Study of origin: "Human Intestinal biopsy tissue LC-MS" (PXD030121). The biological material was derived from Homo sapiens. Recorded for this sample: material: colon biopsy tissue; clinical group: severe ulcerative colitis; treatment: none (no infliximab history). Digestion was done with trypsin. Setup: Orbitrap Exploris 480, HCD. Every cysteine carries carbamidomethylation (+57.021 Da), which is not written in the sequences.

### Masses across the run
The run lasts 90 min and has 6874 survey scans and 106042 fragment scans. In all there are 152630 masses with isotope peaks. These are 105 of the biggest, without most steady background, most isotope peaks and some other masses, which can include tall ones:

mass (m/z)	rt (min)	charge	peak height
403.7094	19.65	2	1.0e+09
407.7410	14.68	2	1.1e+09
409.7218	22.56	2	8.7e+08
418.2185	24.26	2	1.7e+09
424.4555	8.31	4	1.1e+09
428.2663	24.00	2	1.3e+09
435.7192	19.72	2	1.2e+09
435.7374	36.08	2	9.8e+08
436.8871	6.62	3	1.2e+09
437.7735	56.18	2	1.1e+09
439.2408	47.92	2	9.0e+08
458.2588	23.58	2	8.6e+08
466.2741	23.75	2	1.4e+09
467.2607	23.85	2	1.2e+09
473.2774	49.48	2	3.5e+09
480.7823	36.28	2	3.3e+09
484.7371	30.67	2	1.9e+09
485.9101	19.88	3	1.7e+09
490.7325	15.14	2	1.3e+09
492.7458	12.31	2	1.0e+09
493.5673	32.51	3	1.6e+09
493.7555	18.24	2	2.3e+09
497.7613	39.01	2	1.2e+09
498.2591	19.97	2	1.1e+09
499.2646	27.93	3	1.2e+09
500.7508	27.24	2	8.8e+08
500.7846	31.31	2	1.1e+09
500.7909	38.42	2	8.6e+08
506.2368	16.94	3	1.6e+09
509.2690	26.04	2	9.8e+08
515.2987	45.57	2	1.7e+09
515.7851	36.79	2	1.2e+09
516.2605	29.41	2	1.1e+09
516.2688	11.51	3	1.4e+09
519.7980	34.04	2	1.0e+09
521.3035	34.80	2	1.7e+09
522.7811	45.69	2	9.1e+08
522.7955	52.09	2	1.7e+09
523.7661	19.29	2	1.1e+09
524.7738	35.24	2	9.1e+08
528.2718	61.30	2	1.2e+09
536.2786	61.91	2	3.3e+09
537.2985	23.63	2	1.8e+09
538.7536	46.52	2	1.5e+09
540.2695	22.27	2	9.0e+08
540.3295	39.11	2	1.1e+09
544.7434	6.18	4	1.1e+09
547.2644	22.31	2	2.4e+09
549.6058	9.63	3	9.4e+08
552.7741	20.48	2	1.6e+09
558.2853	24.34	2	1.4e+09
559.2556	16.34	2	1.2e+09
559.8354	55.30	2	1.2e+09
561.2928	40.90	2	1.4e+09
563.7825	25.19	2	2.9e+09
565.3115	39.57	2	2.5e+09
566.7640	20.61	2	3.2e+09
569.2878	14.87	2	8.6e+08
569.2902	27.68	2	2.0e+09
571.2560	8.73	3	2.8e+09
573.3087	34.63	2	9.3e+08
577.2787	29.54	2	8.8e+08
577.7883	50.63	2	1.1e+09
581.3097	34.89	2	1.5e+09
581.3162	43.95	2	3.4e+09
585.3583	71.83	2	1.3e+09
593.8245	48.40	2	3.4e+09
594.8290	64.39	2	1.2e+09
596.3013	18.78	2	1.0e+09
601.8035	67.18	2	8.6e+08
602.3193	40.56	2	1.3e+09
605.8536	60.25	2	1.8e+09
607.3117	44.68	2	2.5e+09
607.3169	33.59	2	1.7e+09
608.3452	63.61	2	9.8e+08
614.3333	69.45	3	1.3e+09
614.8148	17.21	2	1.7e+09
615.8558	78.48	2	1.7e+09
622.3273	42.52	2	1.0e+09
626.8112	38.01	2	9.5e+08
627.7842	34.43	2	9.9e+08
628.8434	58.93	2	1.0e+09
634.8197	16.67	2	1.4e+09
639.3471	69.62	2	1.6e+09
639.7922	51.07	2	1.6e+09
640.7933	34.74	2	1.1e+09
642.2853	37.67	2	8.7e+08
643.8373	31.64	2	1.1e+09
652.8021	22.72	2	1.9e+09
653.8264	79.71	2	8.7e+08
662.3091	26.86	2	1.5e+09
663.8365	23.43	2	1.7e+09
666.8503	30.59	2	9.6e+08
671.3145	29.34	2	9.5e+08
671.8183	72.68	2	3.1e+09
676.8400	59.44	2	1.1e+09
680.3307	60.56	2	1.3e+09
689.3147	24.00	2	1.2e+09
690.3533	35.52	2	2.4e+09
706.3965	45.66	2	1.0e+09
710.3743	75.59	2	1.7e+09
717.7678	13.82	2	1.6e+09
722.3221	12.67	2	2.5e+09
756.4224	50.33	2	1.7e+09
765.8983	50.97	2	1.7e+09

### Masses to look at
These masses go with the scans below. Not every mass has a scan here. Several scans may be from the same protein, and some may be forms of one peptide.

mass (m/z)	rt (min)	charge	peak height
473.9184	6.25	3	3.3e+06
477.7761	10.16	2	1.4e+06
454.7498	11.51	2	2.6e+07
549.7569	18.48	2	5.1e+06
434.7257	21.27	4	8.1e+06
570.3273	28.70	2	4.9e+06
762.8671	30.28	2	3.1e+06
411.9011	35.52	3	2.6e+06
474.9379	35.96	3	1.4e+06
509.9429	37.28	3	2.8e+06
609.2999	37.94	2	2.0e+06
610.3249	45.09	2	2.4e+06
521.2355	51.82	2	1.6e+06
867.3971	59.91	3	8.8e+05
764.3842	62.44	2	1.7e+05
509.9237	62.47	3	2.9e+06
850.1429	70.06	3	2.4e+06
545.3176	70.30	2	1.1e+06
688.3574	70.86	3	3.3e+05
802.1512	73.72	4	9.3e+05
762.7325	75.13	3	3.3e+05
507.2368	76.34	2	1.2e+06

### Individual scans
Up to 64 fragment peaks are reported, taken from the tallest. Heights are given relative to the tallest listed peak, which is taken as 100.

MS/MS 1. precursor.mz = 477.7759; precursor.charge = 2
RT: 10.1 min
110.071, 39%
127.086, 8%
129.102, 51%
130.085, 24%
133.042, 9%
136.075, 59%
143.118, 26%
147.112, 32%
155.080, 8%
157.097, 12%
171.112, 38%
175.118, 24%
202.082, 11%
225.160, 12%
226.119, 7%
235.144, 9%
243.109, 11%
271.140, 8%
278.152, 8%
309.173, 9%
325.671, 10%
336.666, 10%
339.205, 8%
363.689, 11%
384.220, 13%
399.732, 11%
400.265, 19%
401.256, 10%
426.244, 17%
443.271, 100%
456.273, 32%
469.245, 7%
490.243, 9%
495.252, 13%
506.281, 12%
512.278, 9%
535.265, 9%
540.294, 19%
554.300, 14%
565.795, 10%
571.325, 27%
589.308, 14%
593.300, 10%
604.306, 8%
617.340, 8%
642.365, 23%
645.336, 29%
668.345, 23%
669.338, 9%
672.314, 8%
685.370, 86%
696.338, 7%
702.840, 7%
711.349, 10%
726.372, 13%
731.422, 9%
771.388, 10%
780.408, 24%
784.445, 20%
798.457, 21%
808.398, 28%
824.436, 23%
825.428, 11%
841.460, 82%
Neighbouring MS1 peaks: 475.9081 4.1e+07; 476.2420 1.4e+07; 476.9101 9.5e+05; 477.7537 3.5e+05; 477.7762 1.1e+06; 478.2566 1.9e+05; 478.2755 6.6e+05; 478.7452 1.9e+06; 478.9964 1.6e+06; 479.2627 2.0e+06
Candidate: IGVNQPK[Carbamyl]R
Confidence: fairly high, 90%
Source protein: T-complex protein 1 subunit beta (CCT2, P78371)
Ions assigned:
175.118 → y1 +R
443.271 → y3 +PK[Carbamyl]
571.325 → y4 +Q
685.370 → y5 +N
784.445 → y6 +V
841.460 → y7 +G
171.112 → b2 +IG
384.220 → b4 +VN
512.278 → b5 +Q
426.244 → y3-17
554.300 → y4-17
668.345 → y5-17
824.436 → y7-17
495.252 → b5-17
143.118 → a2
129.102 → internal GV-28
157.097 → internal GV
226.119 → internal QP
243.109 → internal NQ
271.140 → internal GVN

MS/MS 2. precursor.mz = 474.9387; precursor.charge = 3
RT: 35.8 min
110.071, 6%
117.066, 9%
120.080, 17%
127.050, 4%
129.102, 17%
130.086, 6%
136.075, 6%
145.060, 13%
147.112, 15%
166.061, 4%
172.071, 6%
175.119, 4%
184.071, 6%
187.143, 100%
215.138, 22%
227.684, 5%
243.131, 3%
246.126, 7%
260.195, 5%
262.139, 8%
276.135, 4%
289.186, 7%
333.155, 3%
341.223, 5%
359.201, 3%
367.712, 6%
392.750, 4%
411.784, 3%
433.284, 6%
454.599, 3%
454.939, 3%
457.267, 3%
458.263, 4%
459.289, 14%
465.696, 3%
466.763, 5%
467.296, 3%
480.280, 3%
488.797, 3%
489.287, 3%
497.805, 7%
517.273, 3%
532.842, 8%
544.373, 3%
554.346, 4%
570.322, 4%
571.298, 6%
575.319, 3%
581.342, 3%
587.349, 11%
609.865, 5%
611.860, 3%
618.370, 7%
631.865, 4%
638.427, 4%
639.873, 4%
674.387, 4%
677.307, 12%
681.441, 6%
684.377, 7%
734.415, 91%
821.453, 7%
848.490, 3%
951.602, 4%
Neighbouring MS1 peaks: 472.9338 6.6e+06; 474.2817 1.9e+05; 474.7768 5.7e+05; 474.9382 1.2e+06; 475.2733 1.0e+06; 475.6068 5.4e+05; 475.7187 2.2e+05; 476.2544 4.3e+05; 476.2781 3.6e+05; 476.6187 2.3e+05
Candidate: GSGNLEAIHIIK[Carbamyl]K
Confidence: fairly high, 85%
Not ruled out: something else (very low, 15%)
Source protein: T-complex protein 1 subunit beta (CCT2, P78371)
Ions assigned:
147.112 → y1 +K
544.373 → y4 +IIK[Carbamyl]
681.441 → y5 +H
341.223 → y5^2
433.284 → y7^2 +AI
497.805 → y8^2 +E
554.346 → y9^2 +L
639.873 → y11^2 +GN
145.060 → b2 +GS
129.102 → y1-18
130.086 → y1-17
488.797 → y8-18^2
489.287 → y8-17^2
674.387 → y12-18^2
127.050 → b2-18
184.071 → b3-18
117.066 → a2
110.071 → immonium H

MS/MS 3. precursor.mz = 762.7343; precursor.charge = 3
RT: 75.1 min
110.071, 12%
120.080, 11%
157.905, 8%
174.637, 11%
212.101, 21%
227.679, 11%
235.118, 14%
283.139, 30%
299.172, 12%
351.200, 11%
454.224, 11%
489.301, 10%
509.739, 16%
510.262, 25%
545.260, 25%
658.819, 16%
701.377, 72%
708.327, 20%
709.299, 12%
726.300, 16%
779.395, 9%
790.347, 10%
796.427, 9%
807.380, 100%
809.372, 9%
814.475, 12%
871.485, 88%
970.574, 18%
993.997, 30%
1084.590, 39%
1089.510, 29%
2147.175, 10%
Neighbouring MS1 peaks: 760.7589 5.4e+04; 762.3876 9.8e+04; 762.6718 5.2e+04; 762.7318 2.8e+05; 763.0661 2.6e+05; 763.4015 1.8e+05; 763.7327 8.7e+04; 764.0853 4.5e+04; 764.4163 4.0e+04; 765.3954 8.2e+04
Candidate: PHLDNMVPNALNVGLPDLQTK
Confidence: high, 99%
Source protein: Trinucleotide repeat-containing gene 6B protein (TNRC6B, Q9UPQ9)
Ions assigned:
489.301 → y4
701.377 → y6 +PD
351.200 → y6^2
814.475 → y7 +L
871.485 → y8 +G
970.574 → y9 +V
1084.590 → y10 +N
235.118 → b2 +PH
708.327 → b6
807.380 → b7 +V
509.739 → b9^2 +PN
1089.510 → b10 +A
545.260 → b10^2
658.819 → b12^2 +LN
790.347 → b7-17
212.101 → internal PN
283.139 → internal PNA
299.172 → internal NAL
510.262 → internal PNALN
110.071 → immonium H

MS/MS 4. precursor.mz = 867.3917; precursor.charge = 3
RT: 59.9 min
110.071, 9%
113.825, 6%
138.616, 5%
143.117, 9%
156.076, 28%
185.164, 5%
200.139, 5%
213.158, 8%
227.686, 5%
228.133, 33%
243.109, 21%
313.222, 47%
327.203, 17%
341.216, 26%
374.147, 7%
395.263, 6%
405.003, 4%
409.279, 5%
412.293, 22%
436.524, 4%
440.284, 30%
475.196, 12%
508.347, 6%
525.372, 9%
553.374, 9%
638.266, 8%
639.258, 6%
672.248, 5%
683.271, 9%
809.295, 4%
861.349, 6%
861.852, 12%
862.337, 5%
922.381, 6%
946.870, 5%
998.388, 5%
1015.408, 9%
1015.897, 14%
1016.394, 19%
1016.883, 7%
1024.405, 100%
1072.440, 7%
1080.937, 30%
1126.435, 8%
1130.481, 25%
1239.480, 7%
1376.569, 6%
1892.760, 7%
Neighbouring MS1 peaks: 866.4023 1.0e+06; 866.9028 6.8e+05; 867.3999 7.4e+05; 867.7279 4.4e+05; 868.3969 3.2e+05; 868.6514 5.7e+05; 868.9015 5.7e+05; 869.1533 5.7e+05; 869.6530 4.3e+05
Candidate: LGGIVLPNDGQCHLENNMYTMSH
Confidence: high, 99%
Source protein: Integrin beta-1 (ITGB1, P05556)
Ions assigned:
156.076 → y1 +H
243.109 → y2 +S
374.147 → y3 +M
475.196 → y4 +T
638.266 → y5 +Y
1126.435 → y9
1376.569 → y11 +HL
861.349 → y14^2 +GQC
1024.405 → y17^2 +PND
1080.937 → y18^2 +L
1130.481 → y19^2 +V
228.133 → b3 +LGG
341.216 → b4 +I
440.284 → b5 +V
553.374 → b6 +L
1015.408 → y17-18^2
1015.897 → y17-17^2
1072.440 → y18-17^2
143.117 → a2
200.139 → a3
313.222 → a4
412.293 → a5
525.372 → a6
185.164 → internal IV-28
213.158 → internal IV
327.203 → internal GGIV
110.071 → immonium H
861.852 → y14^2+i
1016.394 → y17-17^2+i

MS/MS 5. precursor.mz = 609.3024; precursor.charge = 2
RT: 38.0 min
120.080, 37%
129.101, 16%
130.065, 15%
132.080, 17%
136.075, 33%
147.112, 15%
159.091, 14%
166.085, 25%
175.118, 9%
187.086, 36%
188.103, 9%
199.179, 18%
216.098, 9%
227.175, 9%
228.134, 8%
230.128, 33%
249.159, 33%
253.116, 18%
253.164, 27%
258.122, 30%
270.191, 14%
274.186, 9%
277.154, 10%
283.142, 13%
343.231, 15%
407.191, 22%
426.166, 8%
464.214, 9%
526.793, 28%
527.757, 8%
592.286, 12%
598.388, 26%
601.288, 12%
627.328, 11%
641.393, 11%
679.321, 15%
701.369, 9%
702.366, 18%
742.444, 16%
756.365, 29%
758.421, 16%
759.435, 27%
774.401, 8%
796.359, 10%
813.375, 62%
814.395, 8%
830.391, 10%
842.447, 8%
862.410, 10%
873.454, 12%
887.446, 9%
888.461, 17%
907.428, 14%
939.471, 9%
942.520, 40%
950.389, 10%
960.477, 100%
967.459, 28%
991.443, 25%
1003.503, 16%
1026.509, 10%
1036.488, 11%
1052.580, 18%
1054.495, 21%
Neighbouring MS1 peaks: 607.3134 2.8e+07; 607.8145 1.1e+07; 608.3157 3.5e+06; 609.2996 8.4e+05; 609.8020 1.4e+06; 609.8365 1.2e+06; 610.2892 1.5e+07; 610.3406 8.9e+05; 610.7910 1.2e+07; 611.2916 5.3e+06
Candidate: AWSDCPQIIK
Confidence: high, 99%
Source protein: Capping protein-inhibiting regulator of actin dynamics (CRACD, Q6ZU35)
Ions assigned:
147.112 → y1 +K
598.388 → y5
758.421 → y6 +C
873.454 → y7 +D
960.477 → y8 +S
258.122 → b2 +AW
129.101 → y1-18
230.128 → a2
159.091 → immonium W
Likely also present: YLEATGQLPVK, charge 2, m/z 609.84; its peaks: b2 277.154, y3 343.231, y6 641.393, y7 742.444, y9 942.520

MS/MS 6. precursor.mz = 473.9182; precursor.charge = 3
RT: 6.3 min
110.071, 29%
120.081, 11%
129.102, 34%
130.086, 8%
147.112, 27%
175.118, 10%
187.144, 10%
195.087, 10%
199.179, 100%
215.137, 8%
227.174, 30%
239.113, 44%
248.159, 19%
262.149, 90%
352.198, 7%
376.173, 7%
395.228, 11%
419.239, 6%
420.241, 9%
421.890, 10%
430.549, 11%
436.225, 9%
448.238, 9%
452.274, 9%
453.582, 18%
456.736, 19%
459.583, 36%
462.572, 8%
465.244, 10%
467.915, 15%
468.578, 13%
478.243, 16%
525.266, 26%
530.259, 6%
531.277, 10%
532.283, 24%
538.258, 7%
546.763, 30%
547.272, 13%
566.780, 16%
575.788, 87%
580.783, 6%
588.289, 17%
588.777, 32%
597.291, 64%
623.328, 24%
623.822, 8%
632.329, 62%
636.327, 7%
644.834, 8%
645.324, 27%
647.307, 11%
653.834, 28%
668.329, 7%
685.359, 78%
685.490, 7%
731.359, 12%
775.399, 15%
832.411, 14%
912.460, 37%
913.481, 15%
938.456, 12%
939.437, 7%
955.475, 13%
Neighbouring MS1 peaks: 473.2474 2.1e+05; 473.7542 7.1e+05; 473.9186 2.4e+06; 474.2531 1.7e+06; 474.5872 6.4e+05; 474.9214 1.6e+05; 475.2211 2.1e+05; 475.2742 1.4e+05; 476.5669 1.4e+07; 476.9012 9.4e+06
Candidate: LLTHHK[Carbamyl]DHFTK
Confidence: very low, 30%
Not ruled out: [Carbamyl]-LLTHHKDHFTK (very low, 10%); something else (low, 60%)
Same sequence; the site is what is uncertain.
Source protein: T-complex protein 1 subunit beta (CCT2, P78371), if the peptide is right
Ions assigned (first sequence):
147.112 → y1 +K
248.159 → y2 +T
395.228 → y3 +F
532.283 → y4 +H
647.307 → y5 +D
955.475 → y7 +HK[Carbamyl]
478.243 → y7^2
546.763 → y8^2 +H
597.291 → y9^2 +T
653.834 → y10^2 +L
227.174 → b2 +LL
129.102 → y1-18
130.086 → y1-17
538.258 → y8-17^2
588.289 → y9-18^2
588.777 → y9-17^2
644.834 → y10-18^2
645.324 → y10-17^2
436.225 → b7-17^2
199.179 → a2
467.915 → prec-18^3
352.198 → internal LTH
376.173 → internal THH
547.272 → internal THHK[Carbamyl]
110.071 → immonium H
120.081 → immonium F

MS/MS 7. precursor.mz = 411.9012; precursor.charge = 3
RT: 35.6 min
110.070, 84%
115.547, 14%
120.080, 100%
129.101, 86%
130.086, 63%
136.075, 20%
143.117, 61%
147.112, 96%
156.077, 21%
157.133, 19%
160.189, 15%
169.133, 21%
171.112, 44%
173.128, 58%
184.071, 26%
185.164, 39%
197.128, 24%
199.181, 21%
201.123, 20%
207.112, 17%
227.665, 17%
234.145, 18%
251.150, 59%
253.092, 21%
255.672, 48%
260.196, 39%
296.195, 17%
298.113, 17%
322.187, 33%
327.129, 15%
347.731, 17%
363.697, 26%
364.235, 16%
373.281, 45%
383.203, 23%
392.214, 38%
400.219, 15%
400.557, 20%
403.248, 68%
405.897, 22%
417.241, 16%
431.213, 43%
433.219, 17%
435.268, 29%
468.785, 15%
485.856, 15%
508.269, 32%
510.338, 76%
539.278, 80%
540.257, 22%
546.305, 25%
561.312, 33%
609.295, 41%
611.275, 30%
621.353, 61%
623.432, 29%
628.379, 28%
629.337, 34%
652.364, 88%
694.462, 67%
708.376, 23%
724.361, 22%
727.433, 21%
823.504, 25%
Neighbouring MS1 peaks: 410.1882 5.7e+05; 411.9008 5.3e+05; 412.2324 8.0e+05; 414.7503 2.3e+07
Candidate: GS[Dehydrated]GNLEAIHIIK
Confidence: medium, 70%
Not ruled out: GSGNLE[Dehydrated]AIHIIK (very low, 10%); something else (very low, 20%)
Same sequence; the site is what is uncertain.
Source protein: T-complex protein 1 subunit beta (CCT2, P78371)
Ions assigned (first sequence):
147.112 → y1 +K
260.196 → y2 +I
373.281 → y3 +I
510.338 → y4 +H
255.672 → y4^2
623.432 → y5 +I
694.462 → y6 +A
347.731 → y6^2
823.504 → y7 +E
184.071 → b3 +GS[Dehydrated]G
298.113 → b4 +N
611.275 → b7 +LEA
724.361 → b8 +I
431.213 → b9^2 +H
129.101 → y1-18
130.086 → y1-17
403.248 → y7-18^2
156.077 → a3
405.897 → prec-18^3
322.187 → internal AIH
364.235 → internal IHI
435.268 → internal AIHI
110.070 → immonium H

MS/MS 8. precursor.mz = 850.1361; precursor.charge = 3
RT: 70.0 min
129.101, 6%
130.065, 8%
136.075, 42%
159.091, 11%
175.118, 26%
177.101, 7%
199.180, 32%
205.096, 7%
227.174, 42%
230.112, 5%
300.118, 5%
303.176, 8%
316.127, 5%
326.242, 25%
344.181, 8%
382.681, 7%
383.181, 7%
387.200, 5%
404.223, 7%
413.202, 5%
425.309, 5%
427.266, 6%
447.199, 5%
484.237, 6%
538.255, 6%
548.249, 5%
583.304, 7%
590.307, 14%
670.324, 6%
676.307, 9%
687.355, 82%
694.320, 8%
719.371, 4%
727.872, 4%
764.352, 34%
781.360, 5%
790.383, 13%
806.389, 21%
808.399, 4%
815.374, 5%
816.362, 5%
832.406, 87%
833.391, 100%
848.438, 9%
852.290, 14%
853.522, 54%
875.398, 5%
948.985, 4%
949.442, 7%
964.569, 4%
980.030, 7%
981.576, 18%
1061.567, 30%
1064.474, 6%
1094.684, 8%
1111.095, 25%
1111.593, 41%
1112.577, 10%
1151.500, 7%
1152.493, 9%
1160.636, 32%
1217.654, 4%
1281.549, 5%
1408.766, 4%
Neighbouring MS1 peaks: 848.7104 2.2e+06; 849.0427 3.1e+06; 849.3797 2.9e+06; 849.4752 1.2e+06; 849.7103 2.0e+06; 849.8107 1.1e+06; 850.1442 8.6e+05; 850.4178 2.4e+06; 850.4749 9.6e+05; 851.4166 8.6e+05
Candidate: none found

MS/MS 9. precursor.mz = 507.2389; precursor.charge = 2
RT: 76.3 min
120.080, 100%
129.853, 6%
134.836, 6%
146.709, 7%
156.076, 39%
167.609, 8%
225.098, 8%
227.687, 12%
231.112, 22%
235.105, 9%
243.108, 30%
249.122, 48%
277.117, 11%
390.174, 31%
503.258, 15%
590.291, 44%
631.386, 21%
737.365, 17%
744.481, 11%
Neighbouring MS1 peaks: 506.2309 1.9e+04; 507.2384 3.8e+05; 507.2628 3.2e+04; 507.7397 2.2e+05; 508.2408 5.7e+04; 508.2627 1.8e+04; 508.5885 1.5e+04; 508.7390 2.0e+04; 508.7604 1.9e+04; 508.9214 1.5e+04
Candidate: EFFSLFSH
Confidence: high, 99%
Source protein: Pseudouridine-5'-phosphatase (PUDP, Q08623)
Ions assigned:
156.076 → y1 +H
243.108 → y2 +S
390.174 → y3 +F
503.258 → y4 +L
590.291 → y5 +S
737.365 → y6 +F
277.117 → b2 +EF
225.098 → y2-18
249.122 → a2
235.105 → internal FS
120.080 → immonium F

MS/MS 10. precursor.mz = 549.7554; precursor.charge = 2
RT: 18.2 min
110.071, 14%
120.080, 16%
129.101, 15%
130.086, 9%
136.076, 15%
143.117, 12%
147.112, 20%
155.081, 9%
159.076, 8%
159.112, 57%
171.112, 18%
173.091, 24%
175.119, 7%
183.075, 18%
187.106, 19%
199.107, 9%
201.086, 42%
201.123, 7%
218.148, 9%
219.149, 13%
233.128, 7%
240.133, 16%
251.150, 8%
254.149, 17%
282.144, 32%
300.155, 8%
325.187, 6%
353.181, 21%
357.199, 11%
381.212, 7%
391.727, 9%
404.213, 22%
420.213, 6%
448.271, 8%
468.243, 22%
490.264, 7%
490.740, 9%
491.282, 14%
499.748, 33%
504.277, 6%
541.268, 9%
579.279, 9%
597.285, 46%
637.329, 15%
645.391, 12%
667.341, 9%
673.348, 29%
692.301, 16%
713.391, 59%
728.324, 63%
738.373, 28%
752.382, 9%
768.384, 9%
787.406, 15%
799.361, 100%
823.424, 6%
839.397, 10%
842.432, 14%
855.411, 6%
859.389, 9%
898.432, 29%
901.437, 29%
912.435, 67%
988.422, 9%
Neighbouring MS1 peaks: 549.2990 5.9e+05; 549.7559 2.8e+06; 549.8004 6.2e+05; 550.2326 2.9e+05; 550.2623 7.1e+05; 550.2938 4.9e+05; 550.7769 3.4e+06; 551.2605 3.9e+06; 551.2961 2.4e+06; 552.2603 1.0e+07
Candidate: EAVAMESYAK
Confidence: fairly high, 90%
Source protein: T-complex protein 1 subunit beta (CCT2, P78371)
Ions assigned:
147.112 → y1 +K
218.148 → y2 +A
381.212 → y3 +Y
468.243 → y4 +S
597.285 → y5 +E
728.324 → y6 +M
799.361 → y7 +A
898.432 → y8 +V
201.086 → b2 +EA
300.155 → b3 +V
129.101 → y1-18
130.086 → y1-17
201.123 → y2-17
579.279 → y5-18
183.075 → b2-18
282.144 → b3-18
353.181 → b4-18
173.091 → a2
136.076 → immonium Y

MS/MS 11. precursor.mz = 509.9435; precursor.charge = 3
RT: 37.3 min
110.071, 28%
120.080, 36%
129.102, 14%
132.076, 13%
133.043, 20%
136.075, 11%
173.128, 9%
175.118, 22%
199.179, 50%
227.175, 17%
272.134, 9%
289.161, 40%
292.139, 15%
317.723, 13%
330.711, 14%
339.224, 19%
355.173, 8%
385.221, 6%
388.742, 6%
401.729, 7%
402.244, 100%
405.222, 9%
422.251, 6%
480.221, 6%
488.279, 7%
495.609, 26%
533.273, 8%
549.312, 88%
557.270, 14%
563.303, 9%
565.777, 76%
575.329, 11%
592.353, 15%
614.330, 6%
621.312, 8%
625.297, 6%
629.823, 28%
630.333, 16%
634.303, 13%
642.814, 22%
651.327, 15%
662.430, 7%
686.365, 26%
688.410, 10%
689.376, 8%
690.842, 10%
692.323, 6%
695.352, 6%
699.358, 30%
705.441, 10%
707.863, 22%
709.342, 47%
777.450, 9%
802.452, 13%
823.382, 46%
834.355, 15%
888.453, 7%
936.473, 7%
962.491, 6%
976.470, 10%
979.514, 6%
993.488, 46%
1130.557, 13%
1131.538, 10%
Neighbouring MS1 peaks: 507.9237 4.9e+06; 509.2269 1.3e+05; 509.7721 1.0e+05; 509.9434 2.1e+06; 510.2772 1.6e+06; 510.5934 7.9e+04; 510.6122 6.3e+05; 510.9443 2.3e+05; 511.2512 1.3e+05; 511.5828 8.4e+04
Candidate: ILK[Carbamyl]HGINCFINR
Confidence: fairly high, 90%
Source protein: T-complex protein 1 subunit beta (CCT2, P78371)
Ions assigned:
175.118 → y1 +R
289.161 → y2 +N
402.244 → y3 +I
549.312 → y4 +F
709.342 → y5 +C
355.173 → y5^2
823.382 → y6 +N
936.473 → y7 +I
993.488 → y8 +G
1130.557 → y9 +H
565.777 → y9^2
651.327 → y10^2 +K[Carbamyl]
707.863 → y11^2 +L
227.175 → b2 +IL
592.353 → b5 +K[Carbamyl]HG
705.441 → b6 +I
979.514 → b8 +NC
272.134 → y2-17
385.221 → y3-17
692.323 → y5-17
976.470 → y8-17
557.270 → y9-17^2
642.814 → y10-17^2
699.358 → y11-17^2
575.329 → b5-17
688.410 → b6-17
802.452 → b7-17
401.729 → b7-17^2
962.491 → b8-17
199.179 → a2
422.251 → internal LK[Carbamyl]H
110.071 → immonium H
120.080 → immonium F
133.043 → immonium C(cam)

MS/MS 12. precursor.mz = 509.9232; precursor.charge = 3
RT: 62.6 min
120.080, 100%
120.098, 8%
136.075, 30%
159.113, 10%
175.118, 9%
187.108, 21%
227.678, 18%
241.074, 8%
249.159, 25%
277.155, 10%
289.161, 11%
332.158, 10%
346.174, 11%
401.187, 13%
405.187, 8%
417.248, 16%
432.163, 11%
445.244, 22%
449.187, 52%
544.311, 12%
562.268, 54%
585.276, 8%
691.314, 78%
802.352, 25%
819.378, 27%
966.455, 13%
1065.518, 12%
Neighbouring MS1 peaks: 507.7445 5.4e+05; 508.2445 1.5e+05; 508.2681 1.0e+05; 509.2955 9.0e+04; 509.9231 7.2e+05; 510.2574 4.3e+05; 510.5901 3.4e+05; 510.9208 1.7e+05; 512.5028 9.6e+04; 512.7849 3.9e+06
Candidate: LYSVVFQEICNR
Confidence: high, 99%
Source protein: Pseudouridine-5'-phosphatase (PUDP, Q08623)
Ions assigned:
175.118 → y1 +R
289.161 → y2 +N
449.187 → y3 +C
562.268 → y4 +I
691.314 → y5 +E
819.378 → y6 +Q
966.455 → y7 +F
1065.518 → y8 +V
277.155 → b2 +LY
432.163 → y3-17
802.352 → y6-17
401.187 → y6-18^2
346.174 → b3-18
445.244 → b4-18
544.311 → b5-18
249.159 → a2
159.113 → internal SV-28
187.108 → internal SV
120.080 → immonium F
136.075 → immonium Y

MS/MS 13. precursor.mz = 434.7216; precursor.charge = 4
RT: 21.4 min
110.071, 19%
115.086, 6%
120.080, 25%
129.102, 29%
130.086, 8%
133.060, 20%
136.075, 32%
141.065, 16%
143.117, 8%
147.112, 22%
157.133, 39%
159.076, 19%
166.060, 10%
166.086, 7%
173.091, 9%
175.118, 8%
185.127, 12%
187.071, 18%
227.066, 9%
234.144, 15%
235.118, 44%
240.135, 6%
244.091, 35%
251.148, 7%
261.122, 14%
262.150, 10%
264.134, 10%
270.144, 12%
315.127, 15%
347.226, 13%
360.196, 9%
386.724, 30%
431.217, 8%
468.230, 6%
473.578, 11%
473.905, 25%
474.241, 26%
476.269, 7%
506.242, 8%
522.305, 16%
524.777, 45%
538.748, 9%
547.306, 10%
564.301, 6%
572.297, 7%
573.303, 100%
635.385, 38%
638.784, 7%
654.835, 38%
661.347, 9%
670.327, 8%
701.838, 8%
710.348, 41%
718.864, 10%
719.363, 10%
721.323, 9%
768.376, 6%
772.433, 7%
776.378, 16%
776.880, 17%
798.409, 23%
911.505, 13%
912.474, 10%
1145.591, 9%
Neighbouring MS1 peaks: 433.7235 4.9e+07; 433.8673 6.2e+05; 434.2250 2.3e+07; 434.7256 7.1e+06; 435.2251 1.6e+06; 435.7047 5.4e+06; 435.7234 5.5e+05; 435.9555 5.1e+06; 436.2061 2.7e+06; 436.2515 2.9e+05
Candidate: LADQYPHLHNAELSK
Confidence: high, 99%
Source protein: Transcription factor SOX-10 (SOX10, P56693) (or a close relative)
Ions assigned:
147.112 → y1 +K
234.144 → y2 +S
347.226 → y3 +L
476.269 → y4 +E
547.306 → y5 +A
661.347 → y6 +N
798.409 → y7 +H
524.777 → y9^2 +HL
1145.591 → y10 +P
573.303 → y10^2
654.835 → y11^2 +Y
718.864 → y12^2 +Q
776.378 → y13^2 +D
185.127 → b2 +LA
129.102 → y1-18
130.086 → y1-17
564.301 → y10-18^2
710.348 → y12-17^2
157.133 → a2
159.076 → internal AD-28
187.071 → internal AD
235.118 → internal PH
244.091 → internal DQ
251.148 → internal HL
261.122 → internal YP
315.127 → internal ADQ
110.071 → immonium H
136.075 → immonium Y
719.363 → y12^2+i
776.880 → y13^2+i

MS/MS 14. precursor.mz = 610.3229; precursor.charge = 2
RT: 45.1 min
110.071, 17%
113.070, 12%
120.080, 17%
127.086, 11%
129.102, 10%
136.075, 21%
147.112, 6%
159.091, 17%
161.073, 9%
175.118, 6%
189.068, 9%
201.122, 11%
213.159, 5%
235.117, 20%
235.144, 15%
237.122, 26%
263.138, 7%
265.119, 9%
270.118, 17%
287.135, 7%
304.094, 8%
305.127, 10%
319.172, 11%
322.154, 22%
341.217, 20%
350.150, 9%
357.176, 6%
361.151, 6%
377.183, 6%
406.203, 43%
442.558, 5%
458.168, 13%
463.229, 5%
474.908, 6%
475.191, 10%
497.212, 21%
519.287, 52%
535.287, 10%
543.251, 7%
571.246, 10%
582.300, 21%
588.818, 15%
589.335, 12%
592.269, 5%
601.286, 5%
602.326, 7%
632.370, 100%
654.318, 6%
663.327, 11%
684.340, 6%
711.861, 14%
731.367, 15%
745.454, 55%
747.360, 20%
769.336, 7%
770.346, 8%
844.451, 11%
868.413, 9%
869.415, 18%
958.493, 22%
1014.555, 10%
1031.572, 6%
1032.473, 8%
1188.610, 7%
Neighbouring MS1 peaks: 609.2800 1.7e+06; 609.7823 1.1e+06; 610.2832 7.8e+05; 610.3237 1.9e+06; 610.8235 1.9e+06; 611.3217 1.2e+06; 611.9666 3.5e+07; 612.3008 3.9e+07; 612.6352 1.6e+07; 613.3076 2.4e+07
Candidate: GMDK[Carbamyl]ILLSSGR
Confidence: fairly high, 90%
Source protein: T-complex protein 1 subunit beta (CCT2, P78371)
Ions assigned:
175.118 → y1 +R
319.172 → y3 +SG
406.203 → y4 +S
519.287 → y5 +L
632.370 → y6 +L
745.454 → y7 +I
1031.572 → y9 +DK[Carbamyl]
189.068 → b2 +GM
304.094 → b3 +D
475.191 → b4 +K[Carbamyl]
1014.555 → y9-17
458.168 → b4-17
571.246 → b5-17
684.340 → b6-17
161.073 → a2

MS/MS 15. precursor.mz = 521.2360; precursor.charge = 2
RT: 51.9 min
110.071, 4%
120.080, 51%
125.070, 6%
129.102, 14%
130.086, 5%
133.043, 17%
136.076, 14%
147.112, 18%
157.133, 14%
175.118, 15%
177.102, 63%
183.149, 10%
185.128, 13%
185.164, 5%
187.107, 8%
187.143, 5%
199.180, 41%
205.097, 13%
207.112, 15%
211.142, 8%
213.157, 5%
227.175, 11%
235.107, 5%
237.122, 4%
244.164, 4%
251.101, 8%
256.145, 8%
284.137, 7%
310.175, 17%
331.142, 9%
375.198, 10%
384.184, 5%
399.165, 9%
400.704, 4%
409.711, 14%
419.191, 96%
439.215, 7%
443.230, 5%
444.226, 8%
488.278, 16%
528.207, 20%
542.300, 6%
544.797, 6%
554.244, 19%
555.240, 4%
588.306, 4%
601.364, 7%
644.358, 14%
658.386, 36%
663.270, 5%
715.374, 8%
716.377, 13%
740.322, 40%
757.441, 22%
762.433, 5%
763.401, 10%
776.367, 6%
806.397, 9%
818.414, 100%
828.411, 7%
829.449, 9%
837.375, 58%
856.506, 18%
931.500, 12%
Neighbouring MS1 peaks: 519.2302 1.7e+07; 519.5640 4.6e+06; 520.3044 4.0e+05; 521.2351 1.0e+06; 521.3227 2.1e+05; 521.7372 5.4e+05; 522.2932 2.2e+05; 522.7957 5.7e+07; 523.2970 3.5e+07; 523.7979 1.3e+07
Candidate: GFPWDEYK
Confidence: high, 99%
Source protein: FAS-associated factor 1 (FAF1, Q9UNN5)
Ions assigned:
147.112 → y1 +K
310.175 → y2 +Y
439.215 → y3 +E
554.244 → y4 +D
740.322 → y5 +W
837.375 → y6 +P
419.191 → y6^2
205.097 → b2 +GF
129.102 → y1-18
130.086 → y1-17
284.137 → b3-18
177.102 → a2
399.165 → internal PWD
528.207 → internal PWDE
120.080 → immonium F
136.076 → immonium Y

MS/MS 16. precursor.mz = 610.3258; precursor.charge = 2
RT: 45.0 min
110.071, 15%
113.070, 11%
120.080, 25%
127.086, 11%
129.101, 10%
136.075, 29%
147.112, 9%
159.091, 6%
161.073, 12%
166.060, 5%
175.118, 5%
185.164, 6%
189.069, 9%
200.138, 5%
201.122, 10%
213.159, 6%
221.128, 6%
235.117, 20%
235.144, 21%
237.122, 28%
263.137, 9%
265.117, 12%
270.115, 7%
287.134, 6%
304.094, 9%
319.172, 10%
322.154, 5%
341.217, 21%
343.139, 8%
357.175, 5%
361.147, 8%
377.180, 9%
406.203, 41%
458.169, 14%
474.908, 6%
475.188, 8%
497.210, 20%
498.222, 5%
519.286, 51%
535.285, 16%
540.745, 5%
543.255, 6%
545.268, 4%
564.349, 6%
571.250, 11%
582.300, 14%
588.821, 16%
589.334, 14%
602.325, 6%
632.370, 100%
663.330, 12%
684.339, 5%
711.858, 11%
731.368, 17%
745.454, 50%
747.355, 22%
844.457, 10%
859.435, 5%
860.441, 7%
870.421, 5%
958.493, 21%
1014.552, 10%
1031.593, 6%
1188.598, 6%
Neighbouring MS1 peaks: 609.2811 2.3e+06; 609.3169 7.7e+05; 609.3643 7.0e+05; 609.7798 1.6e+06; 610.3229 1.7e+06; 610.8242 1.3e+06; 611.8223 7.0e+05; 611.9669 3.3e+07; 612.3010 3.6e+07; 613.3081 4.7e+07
Same precursor as scan 14 and at about the same time. Recurring here: scan 14's b2, b3, y1, y3, y4, y5, y6 and y7.
Candidate: GMDK[Carbamyl]ILLSSGR
Confidence: fairly high, 90%
Source protein: T-complex protein 1 subunit beta (CCT2, P78371)
Ions assigned:
175.118 → y1 +R
319.172 → y3 +SG
406.203 → y4 +S
519.286 → y5 +L
632.370 → y6 +L
745.454 → y7 +I
189.069 → b2 +GM
304.094 → b3 +D
1014.552 → y9-17
458.169 → b4-17
571.250 → b5-17
684.339 → b6-17
161.073 → a2

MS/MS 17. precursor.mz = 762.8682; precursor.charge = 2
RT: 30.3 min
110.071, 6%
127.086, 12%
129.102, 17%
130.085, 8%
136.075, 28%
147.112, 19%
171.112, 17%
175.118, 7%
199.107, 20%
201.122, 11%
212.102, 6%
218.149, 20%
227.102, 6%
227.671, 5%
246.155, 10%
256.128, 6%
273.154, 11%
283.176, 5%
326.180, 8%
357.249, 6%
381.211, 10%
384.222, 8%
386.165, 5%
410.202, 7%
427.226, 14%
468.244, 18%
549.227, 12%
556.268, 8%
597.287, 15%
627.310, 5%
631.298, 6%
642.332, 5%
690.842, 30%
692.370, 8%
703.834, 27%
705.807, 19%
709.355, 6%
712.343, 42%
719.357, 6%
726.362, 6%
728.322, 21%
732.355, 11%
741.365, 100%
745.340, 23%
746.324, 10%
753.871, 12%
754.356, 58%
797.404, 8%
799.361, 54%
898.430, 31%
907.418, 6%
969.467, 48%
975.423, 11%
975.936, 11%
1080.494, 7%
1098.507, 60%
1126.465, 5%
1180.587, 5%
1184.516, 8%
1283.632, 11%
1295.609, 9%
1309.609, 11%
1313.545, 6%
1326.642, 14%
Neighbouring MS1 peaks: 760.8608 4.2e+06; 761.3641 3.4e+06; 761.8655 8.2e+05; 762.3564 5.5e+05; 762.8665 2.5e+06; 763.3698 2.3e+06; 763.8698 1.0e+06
Against scan 10, the neutral mass is about 426.23 Da heavier. Recurring here: that scan's y1, y2, y3, y4, y5, y6, y7 and y8. Shifted by that mass: scan 10's b2 to 627.310 (b6 here).
Candidate: TPGK[Carbamyl]EAVAMESYAK
Confidence: fairly high, 90%
Source protein: T-complex protein 1 subunit beta (CCT2, P78371)
Ions assigned:
147.112 → y1 +K
218.149 → y2 +A
381.211 → y3 +Y
468.244 → y4 +S
597.287 → y5 +E
728.322 → y6 +M
799.361 → y7 +A
898.430 → y8 +V
969.467 → y9 +A
1098.507 → y10 +E
1326.642 → y12 +GK[Carbamyl]
712.343 → y13^2 +P
199.107 → b2 +TP
256.128 → b3 +G
427.226 → b4 +K[Carbamyl]
556.268 → b5 +E
627.310 → b6 +A
797.404 → b8 +VA
129.102 → y1-18
130.085 → y1-17
201.122 → y2-17
1080.494 → y10-18
1309.609 → y12-17
703.834 → y13-17^2
410.202 → b4-17
709.355 → b7-17
171.112 → a2
754.356 → prec-17^2
326.180 → internal PGK[Carbamyl]
136.075 → immonium Y

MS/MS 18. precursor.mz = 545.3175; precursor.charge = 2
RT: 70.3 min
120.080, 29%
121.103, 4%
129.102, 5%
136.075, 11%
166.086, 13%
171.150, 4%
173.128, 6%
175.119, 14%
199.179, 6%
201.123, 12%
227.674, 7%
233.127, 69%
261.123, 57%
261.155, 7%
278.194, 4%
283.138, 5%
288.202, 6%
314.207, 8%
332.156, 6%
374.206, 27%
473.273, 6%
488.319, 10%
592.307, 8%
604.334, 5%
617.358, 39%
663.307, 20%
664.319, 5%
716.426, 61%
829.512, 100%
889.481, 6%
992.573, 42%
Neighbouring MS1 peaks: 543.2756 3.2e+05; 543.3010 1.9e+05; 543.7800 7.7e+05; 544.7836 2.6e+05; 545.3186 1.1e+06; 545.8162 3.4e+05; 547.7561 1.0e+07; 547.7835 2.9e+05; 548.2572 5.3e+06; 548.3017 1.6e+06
Candidate: PYLVELLSR
Confidence: high, 99%
Source protein: Capping protein-inhibiting regulator of actin dynamics (CRACD, Q6ZU35)
Ions assigned:
175.119 → y1 +R
488.319 → y4 +LLS
617.358 → y5 +E
716.426 → y6 +V
829.512 → y7 +L
992.573 → y8 +Y
261.123 → b2 +PY
374.206 → b3 +L
473.273 → b4 +V
233.127 → a2
173.128 → internal LS-28
201.123 → internal LS
314.207 → internal LLS
136.075 → immonium Y

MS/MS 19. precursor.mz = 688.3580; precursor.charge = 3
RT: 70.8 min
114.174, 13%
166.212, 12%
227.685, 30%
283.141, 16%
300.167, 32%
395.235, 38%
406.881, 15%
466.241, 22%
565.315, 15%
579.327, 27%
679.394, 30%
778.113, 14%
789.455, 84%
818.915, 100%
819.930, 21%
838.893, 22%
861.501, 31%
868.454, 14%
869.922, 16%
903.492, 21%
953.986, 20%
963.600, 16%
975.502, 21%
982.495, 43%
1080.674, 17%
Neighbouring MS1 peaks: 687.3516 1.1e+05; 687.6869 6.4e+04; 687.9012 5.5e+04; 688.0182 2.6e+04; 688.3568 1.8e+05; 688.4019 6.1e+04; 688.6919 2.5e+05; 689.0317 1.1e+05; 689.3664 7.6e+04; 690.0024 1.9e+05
Candidate: VGGGGVGGGLLENANPLIYQR with a sodium ion in place of a proton (+21.982 Da) (unlocalised)
Confidence: low, 40%
Not ruled out: something else (low, 60%)
Source protein: Cytosolic iron-sulfur assembly component 2B (CIAO2B, Q9Y3D0), if the peptide is right
Ions assigned:
466.241 → y3 +YQR
579.327 → y4 +I
789.455 → y6 +PL
395.235 → y6^2
903.492 → y7 +N
818.915 → y15^2
868.454 → y16^2 +V
953.986 → y19^2 +GGG
982.495 → y20^2 +G
975.502 → b12

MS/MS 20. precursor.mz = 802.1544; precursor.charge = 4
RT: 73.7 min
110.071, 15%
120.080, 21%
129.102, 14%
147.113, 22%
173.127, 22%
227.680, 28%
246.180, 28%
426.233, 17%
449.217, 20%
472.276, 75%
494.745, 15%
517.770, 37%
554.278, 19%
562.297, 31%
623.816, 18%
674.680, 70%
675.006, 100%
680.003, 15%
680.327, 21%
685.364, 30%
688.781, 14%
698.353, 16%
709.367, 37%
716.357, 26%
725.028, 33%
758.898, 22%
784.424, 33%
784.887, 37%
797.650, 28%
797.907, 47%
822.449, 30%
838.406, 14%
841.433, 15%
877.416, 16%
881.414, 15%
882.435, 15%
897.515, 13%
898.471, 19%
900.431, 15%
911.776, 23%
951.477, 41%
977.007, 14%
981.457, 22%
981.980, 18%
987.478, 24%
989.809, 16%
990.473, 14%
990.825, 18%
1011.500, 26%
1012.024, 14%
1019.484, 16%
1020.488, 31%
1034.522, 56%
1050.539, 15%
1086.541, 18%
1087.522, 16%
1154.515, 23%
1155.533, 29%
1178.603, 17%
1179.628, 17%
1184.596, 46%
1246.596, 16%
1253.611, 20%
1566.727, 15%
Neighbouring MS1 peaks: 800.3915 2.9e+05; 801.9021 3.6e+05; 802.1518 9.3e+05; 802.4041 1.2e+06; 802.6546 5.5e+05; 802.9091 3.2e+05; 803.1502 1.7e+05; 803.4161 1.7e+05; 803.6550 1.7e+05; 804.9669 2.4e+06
Candidate: SLFSHIVLGDDPEVQHGKPDPDIFLACAK
Confidence: high, 99%
Source protein: Pseudouridine-5'-phosphatase (PUDP, Q08623)
Ions assigned:
147.113 → y1 +K
449.217 → y4 +ACA
562.297 → y5 +L
709.367 → y6 +F
822.449 → y7 +I
1034.522 → y9 +PD
517.770 → y9^2
1246.596 → y11 +PD
623.816 → y11^2
716.357 → y13^2 +GK
784.887 → y14^2 +H
898.471 → y16^2 +VQ
1011.500 → y18^2 +PE
674.680 → y18^3
685.364 → b6
784.424 → b7 +V
897.515 → b8 +L
1184.596 → b11 +GDD
1086.541 → b20^2
1020.488 → b28^3
129.102 → y1-18
554.278 → b5-18
173.127 → a2
797.650 → prec-18^4
797.907 → prec-17^4
110.071 → immonium H
120.080 → immonium F

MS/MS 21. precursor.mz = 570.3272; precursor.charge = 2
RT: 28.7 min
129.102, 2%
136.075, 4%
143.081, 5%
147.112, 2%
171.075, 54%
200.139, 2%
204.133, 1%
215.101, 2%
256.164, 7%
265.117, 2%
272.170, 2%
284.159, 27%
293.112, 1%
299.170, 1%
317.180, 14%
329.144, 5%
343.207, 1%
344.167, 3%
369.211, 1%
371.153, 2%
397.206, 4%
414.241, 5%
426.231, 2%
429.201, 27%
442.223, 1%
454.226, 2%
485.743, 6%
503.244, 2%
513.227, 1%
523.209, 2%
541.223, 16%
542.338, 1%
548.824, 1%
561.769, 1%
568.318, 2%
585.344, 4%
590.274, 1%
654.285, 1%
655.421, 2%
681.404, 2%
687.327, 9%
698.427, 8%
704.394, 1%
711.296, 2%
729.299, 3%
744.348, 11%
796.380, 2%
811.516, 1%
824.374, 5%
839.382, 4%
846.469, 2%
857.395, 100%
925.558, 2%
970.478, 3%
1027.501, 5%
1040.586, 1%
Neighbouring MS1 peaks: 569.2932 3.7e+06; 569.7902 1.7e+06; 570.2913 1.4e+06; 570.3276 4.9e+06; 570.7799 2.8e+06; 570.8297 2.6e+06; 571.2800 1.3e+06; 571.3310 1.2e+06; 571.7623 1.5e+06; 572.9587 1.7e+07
Candidate: VDNIIK[Carbamyl]AAPR
Confidence: low, 40%
Not ruled out: something else (low, 60%)
Source protein: T-complex protein 1 subunit beta (CCT2, P78371), if the peptide is right
Ions assigned:
272.170 → y2 +PR
343.207 → y3 +A
414.241 → y4 +A
585.344 → y5 +K[Carbamyl]
698.427 → y6 +I
811.516 → y7 +I
925.558 → y8 +N
1040.586 → y9 +D
215.101 → b2 +VD
329.144 → b3 +N
442.223 → b4 +I
568.318 → y5-17
681.404 → y6-17
426.231 → b8-17^2

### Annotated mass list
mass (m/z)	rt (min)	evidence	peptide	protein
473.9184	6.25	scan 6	LLTHHK[Carbamyl]DHFTK (only a guess)	CCT2, if the peptide is right
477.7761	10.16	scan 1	IGVNQPK[Carbamyl]R	CCT2
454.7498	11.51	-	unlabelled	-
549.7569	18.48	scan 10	EAVAMESYAK	CCT2
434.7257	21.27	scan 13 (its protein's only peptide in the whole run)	LADQYPHLHNAELSK	SOX10 (or a close relative) (rests on one peptide)
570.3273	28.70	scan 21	VDNIIK[Carbamyl]AAPR (only a guess)	CCT2, if the peptide is right
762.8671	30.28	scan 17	TPGK[Carbamyl]EAVAMESYAK	CCT2
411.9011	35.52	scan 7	GS[Dehydrated]GNLEAIHIIK (site uncertain)	CCT2
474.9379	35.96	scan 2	GSGNLEAIHIIK[Carbamyl]K	CCT2
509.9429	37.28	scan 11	ILK[Carbamyl]HGINCFINR	CCT2
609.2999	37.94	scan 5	AWSDCPQIIK	CRACD
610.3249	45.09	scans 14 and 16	GMDK[Carbamyl]ILLSSGR	CCT2
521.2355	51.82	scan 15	GFPWDEYK	FAF1
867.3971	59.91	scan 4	LGGIVLPNDGQCHLENNMYTMSH	ITGB1
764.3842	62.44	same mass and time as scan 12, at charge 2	LYSVVFQEICNR	PUDP
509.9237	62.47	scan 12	LYSVVFQEICNR	PUDP
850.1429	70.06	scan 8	unlabelled	-
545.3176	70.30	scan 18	PYLVELLSR	CRACD
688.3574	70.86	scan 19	VGGGGVGGGLLENANPLIYQR and a sodium ion in place of a proton (+21.982 Da), position not fixed by the fragments (only a guess)	CIAO2B, if the peptide is right
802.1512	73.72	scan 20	SLFSHIVLGDDPEVQHGKPDPDIFLACAK	PUDP
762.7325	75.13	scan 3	PHLDNMVPNALNVGLPDLQTK	TNRC6B
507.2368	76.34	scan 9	EFFSLFSH	PUDP

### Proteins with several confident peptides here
- Scans 1, 2, 7, 10, 11, 14, 16 and 17: 7 peptides of T-complex protein 1 subunit beta (CCT2, P78371). These scans cover residues 47-57, 192-204, 224-231, 282-293 and 428-441 of its 535 residues. Scans 6 and 21 may belong here too.
- Scans 5 and 18: 2 peptides of Capping protein-inhibiting regulator of actin dynamics (CRACD, Q6ZU35). These scans cover residues 983-991 and 1224-1233 of its 1233 residues.
- Scans 9, 12 and 20: 3 peptides of Pseudouridine-5'-phosphatase (PUDP, Q08623). These scans cover residues 25-36 and 129-160 of its 228 residues.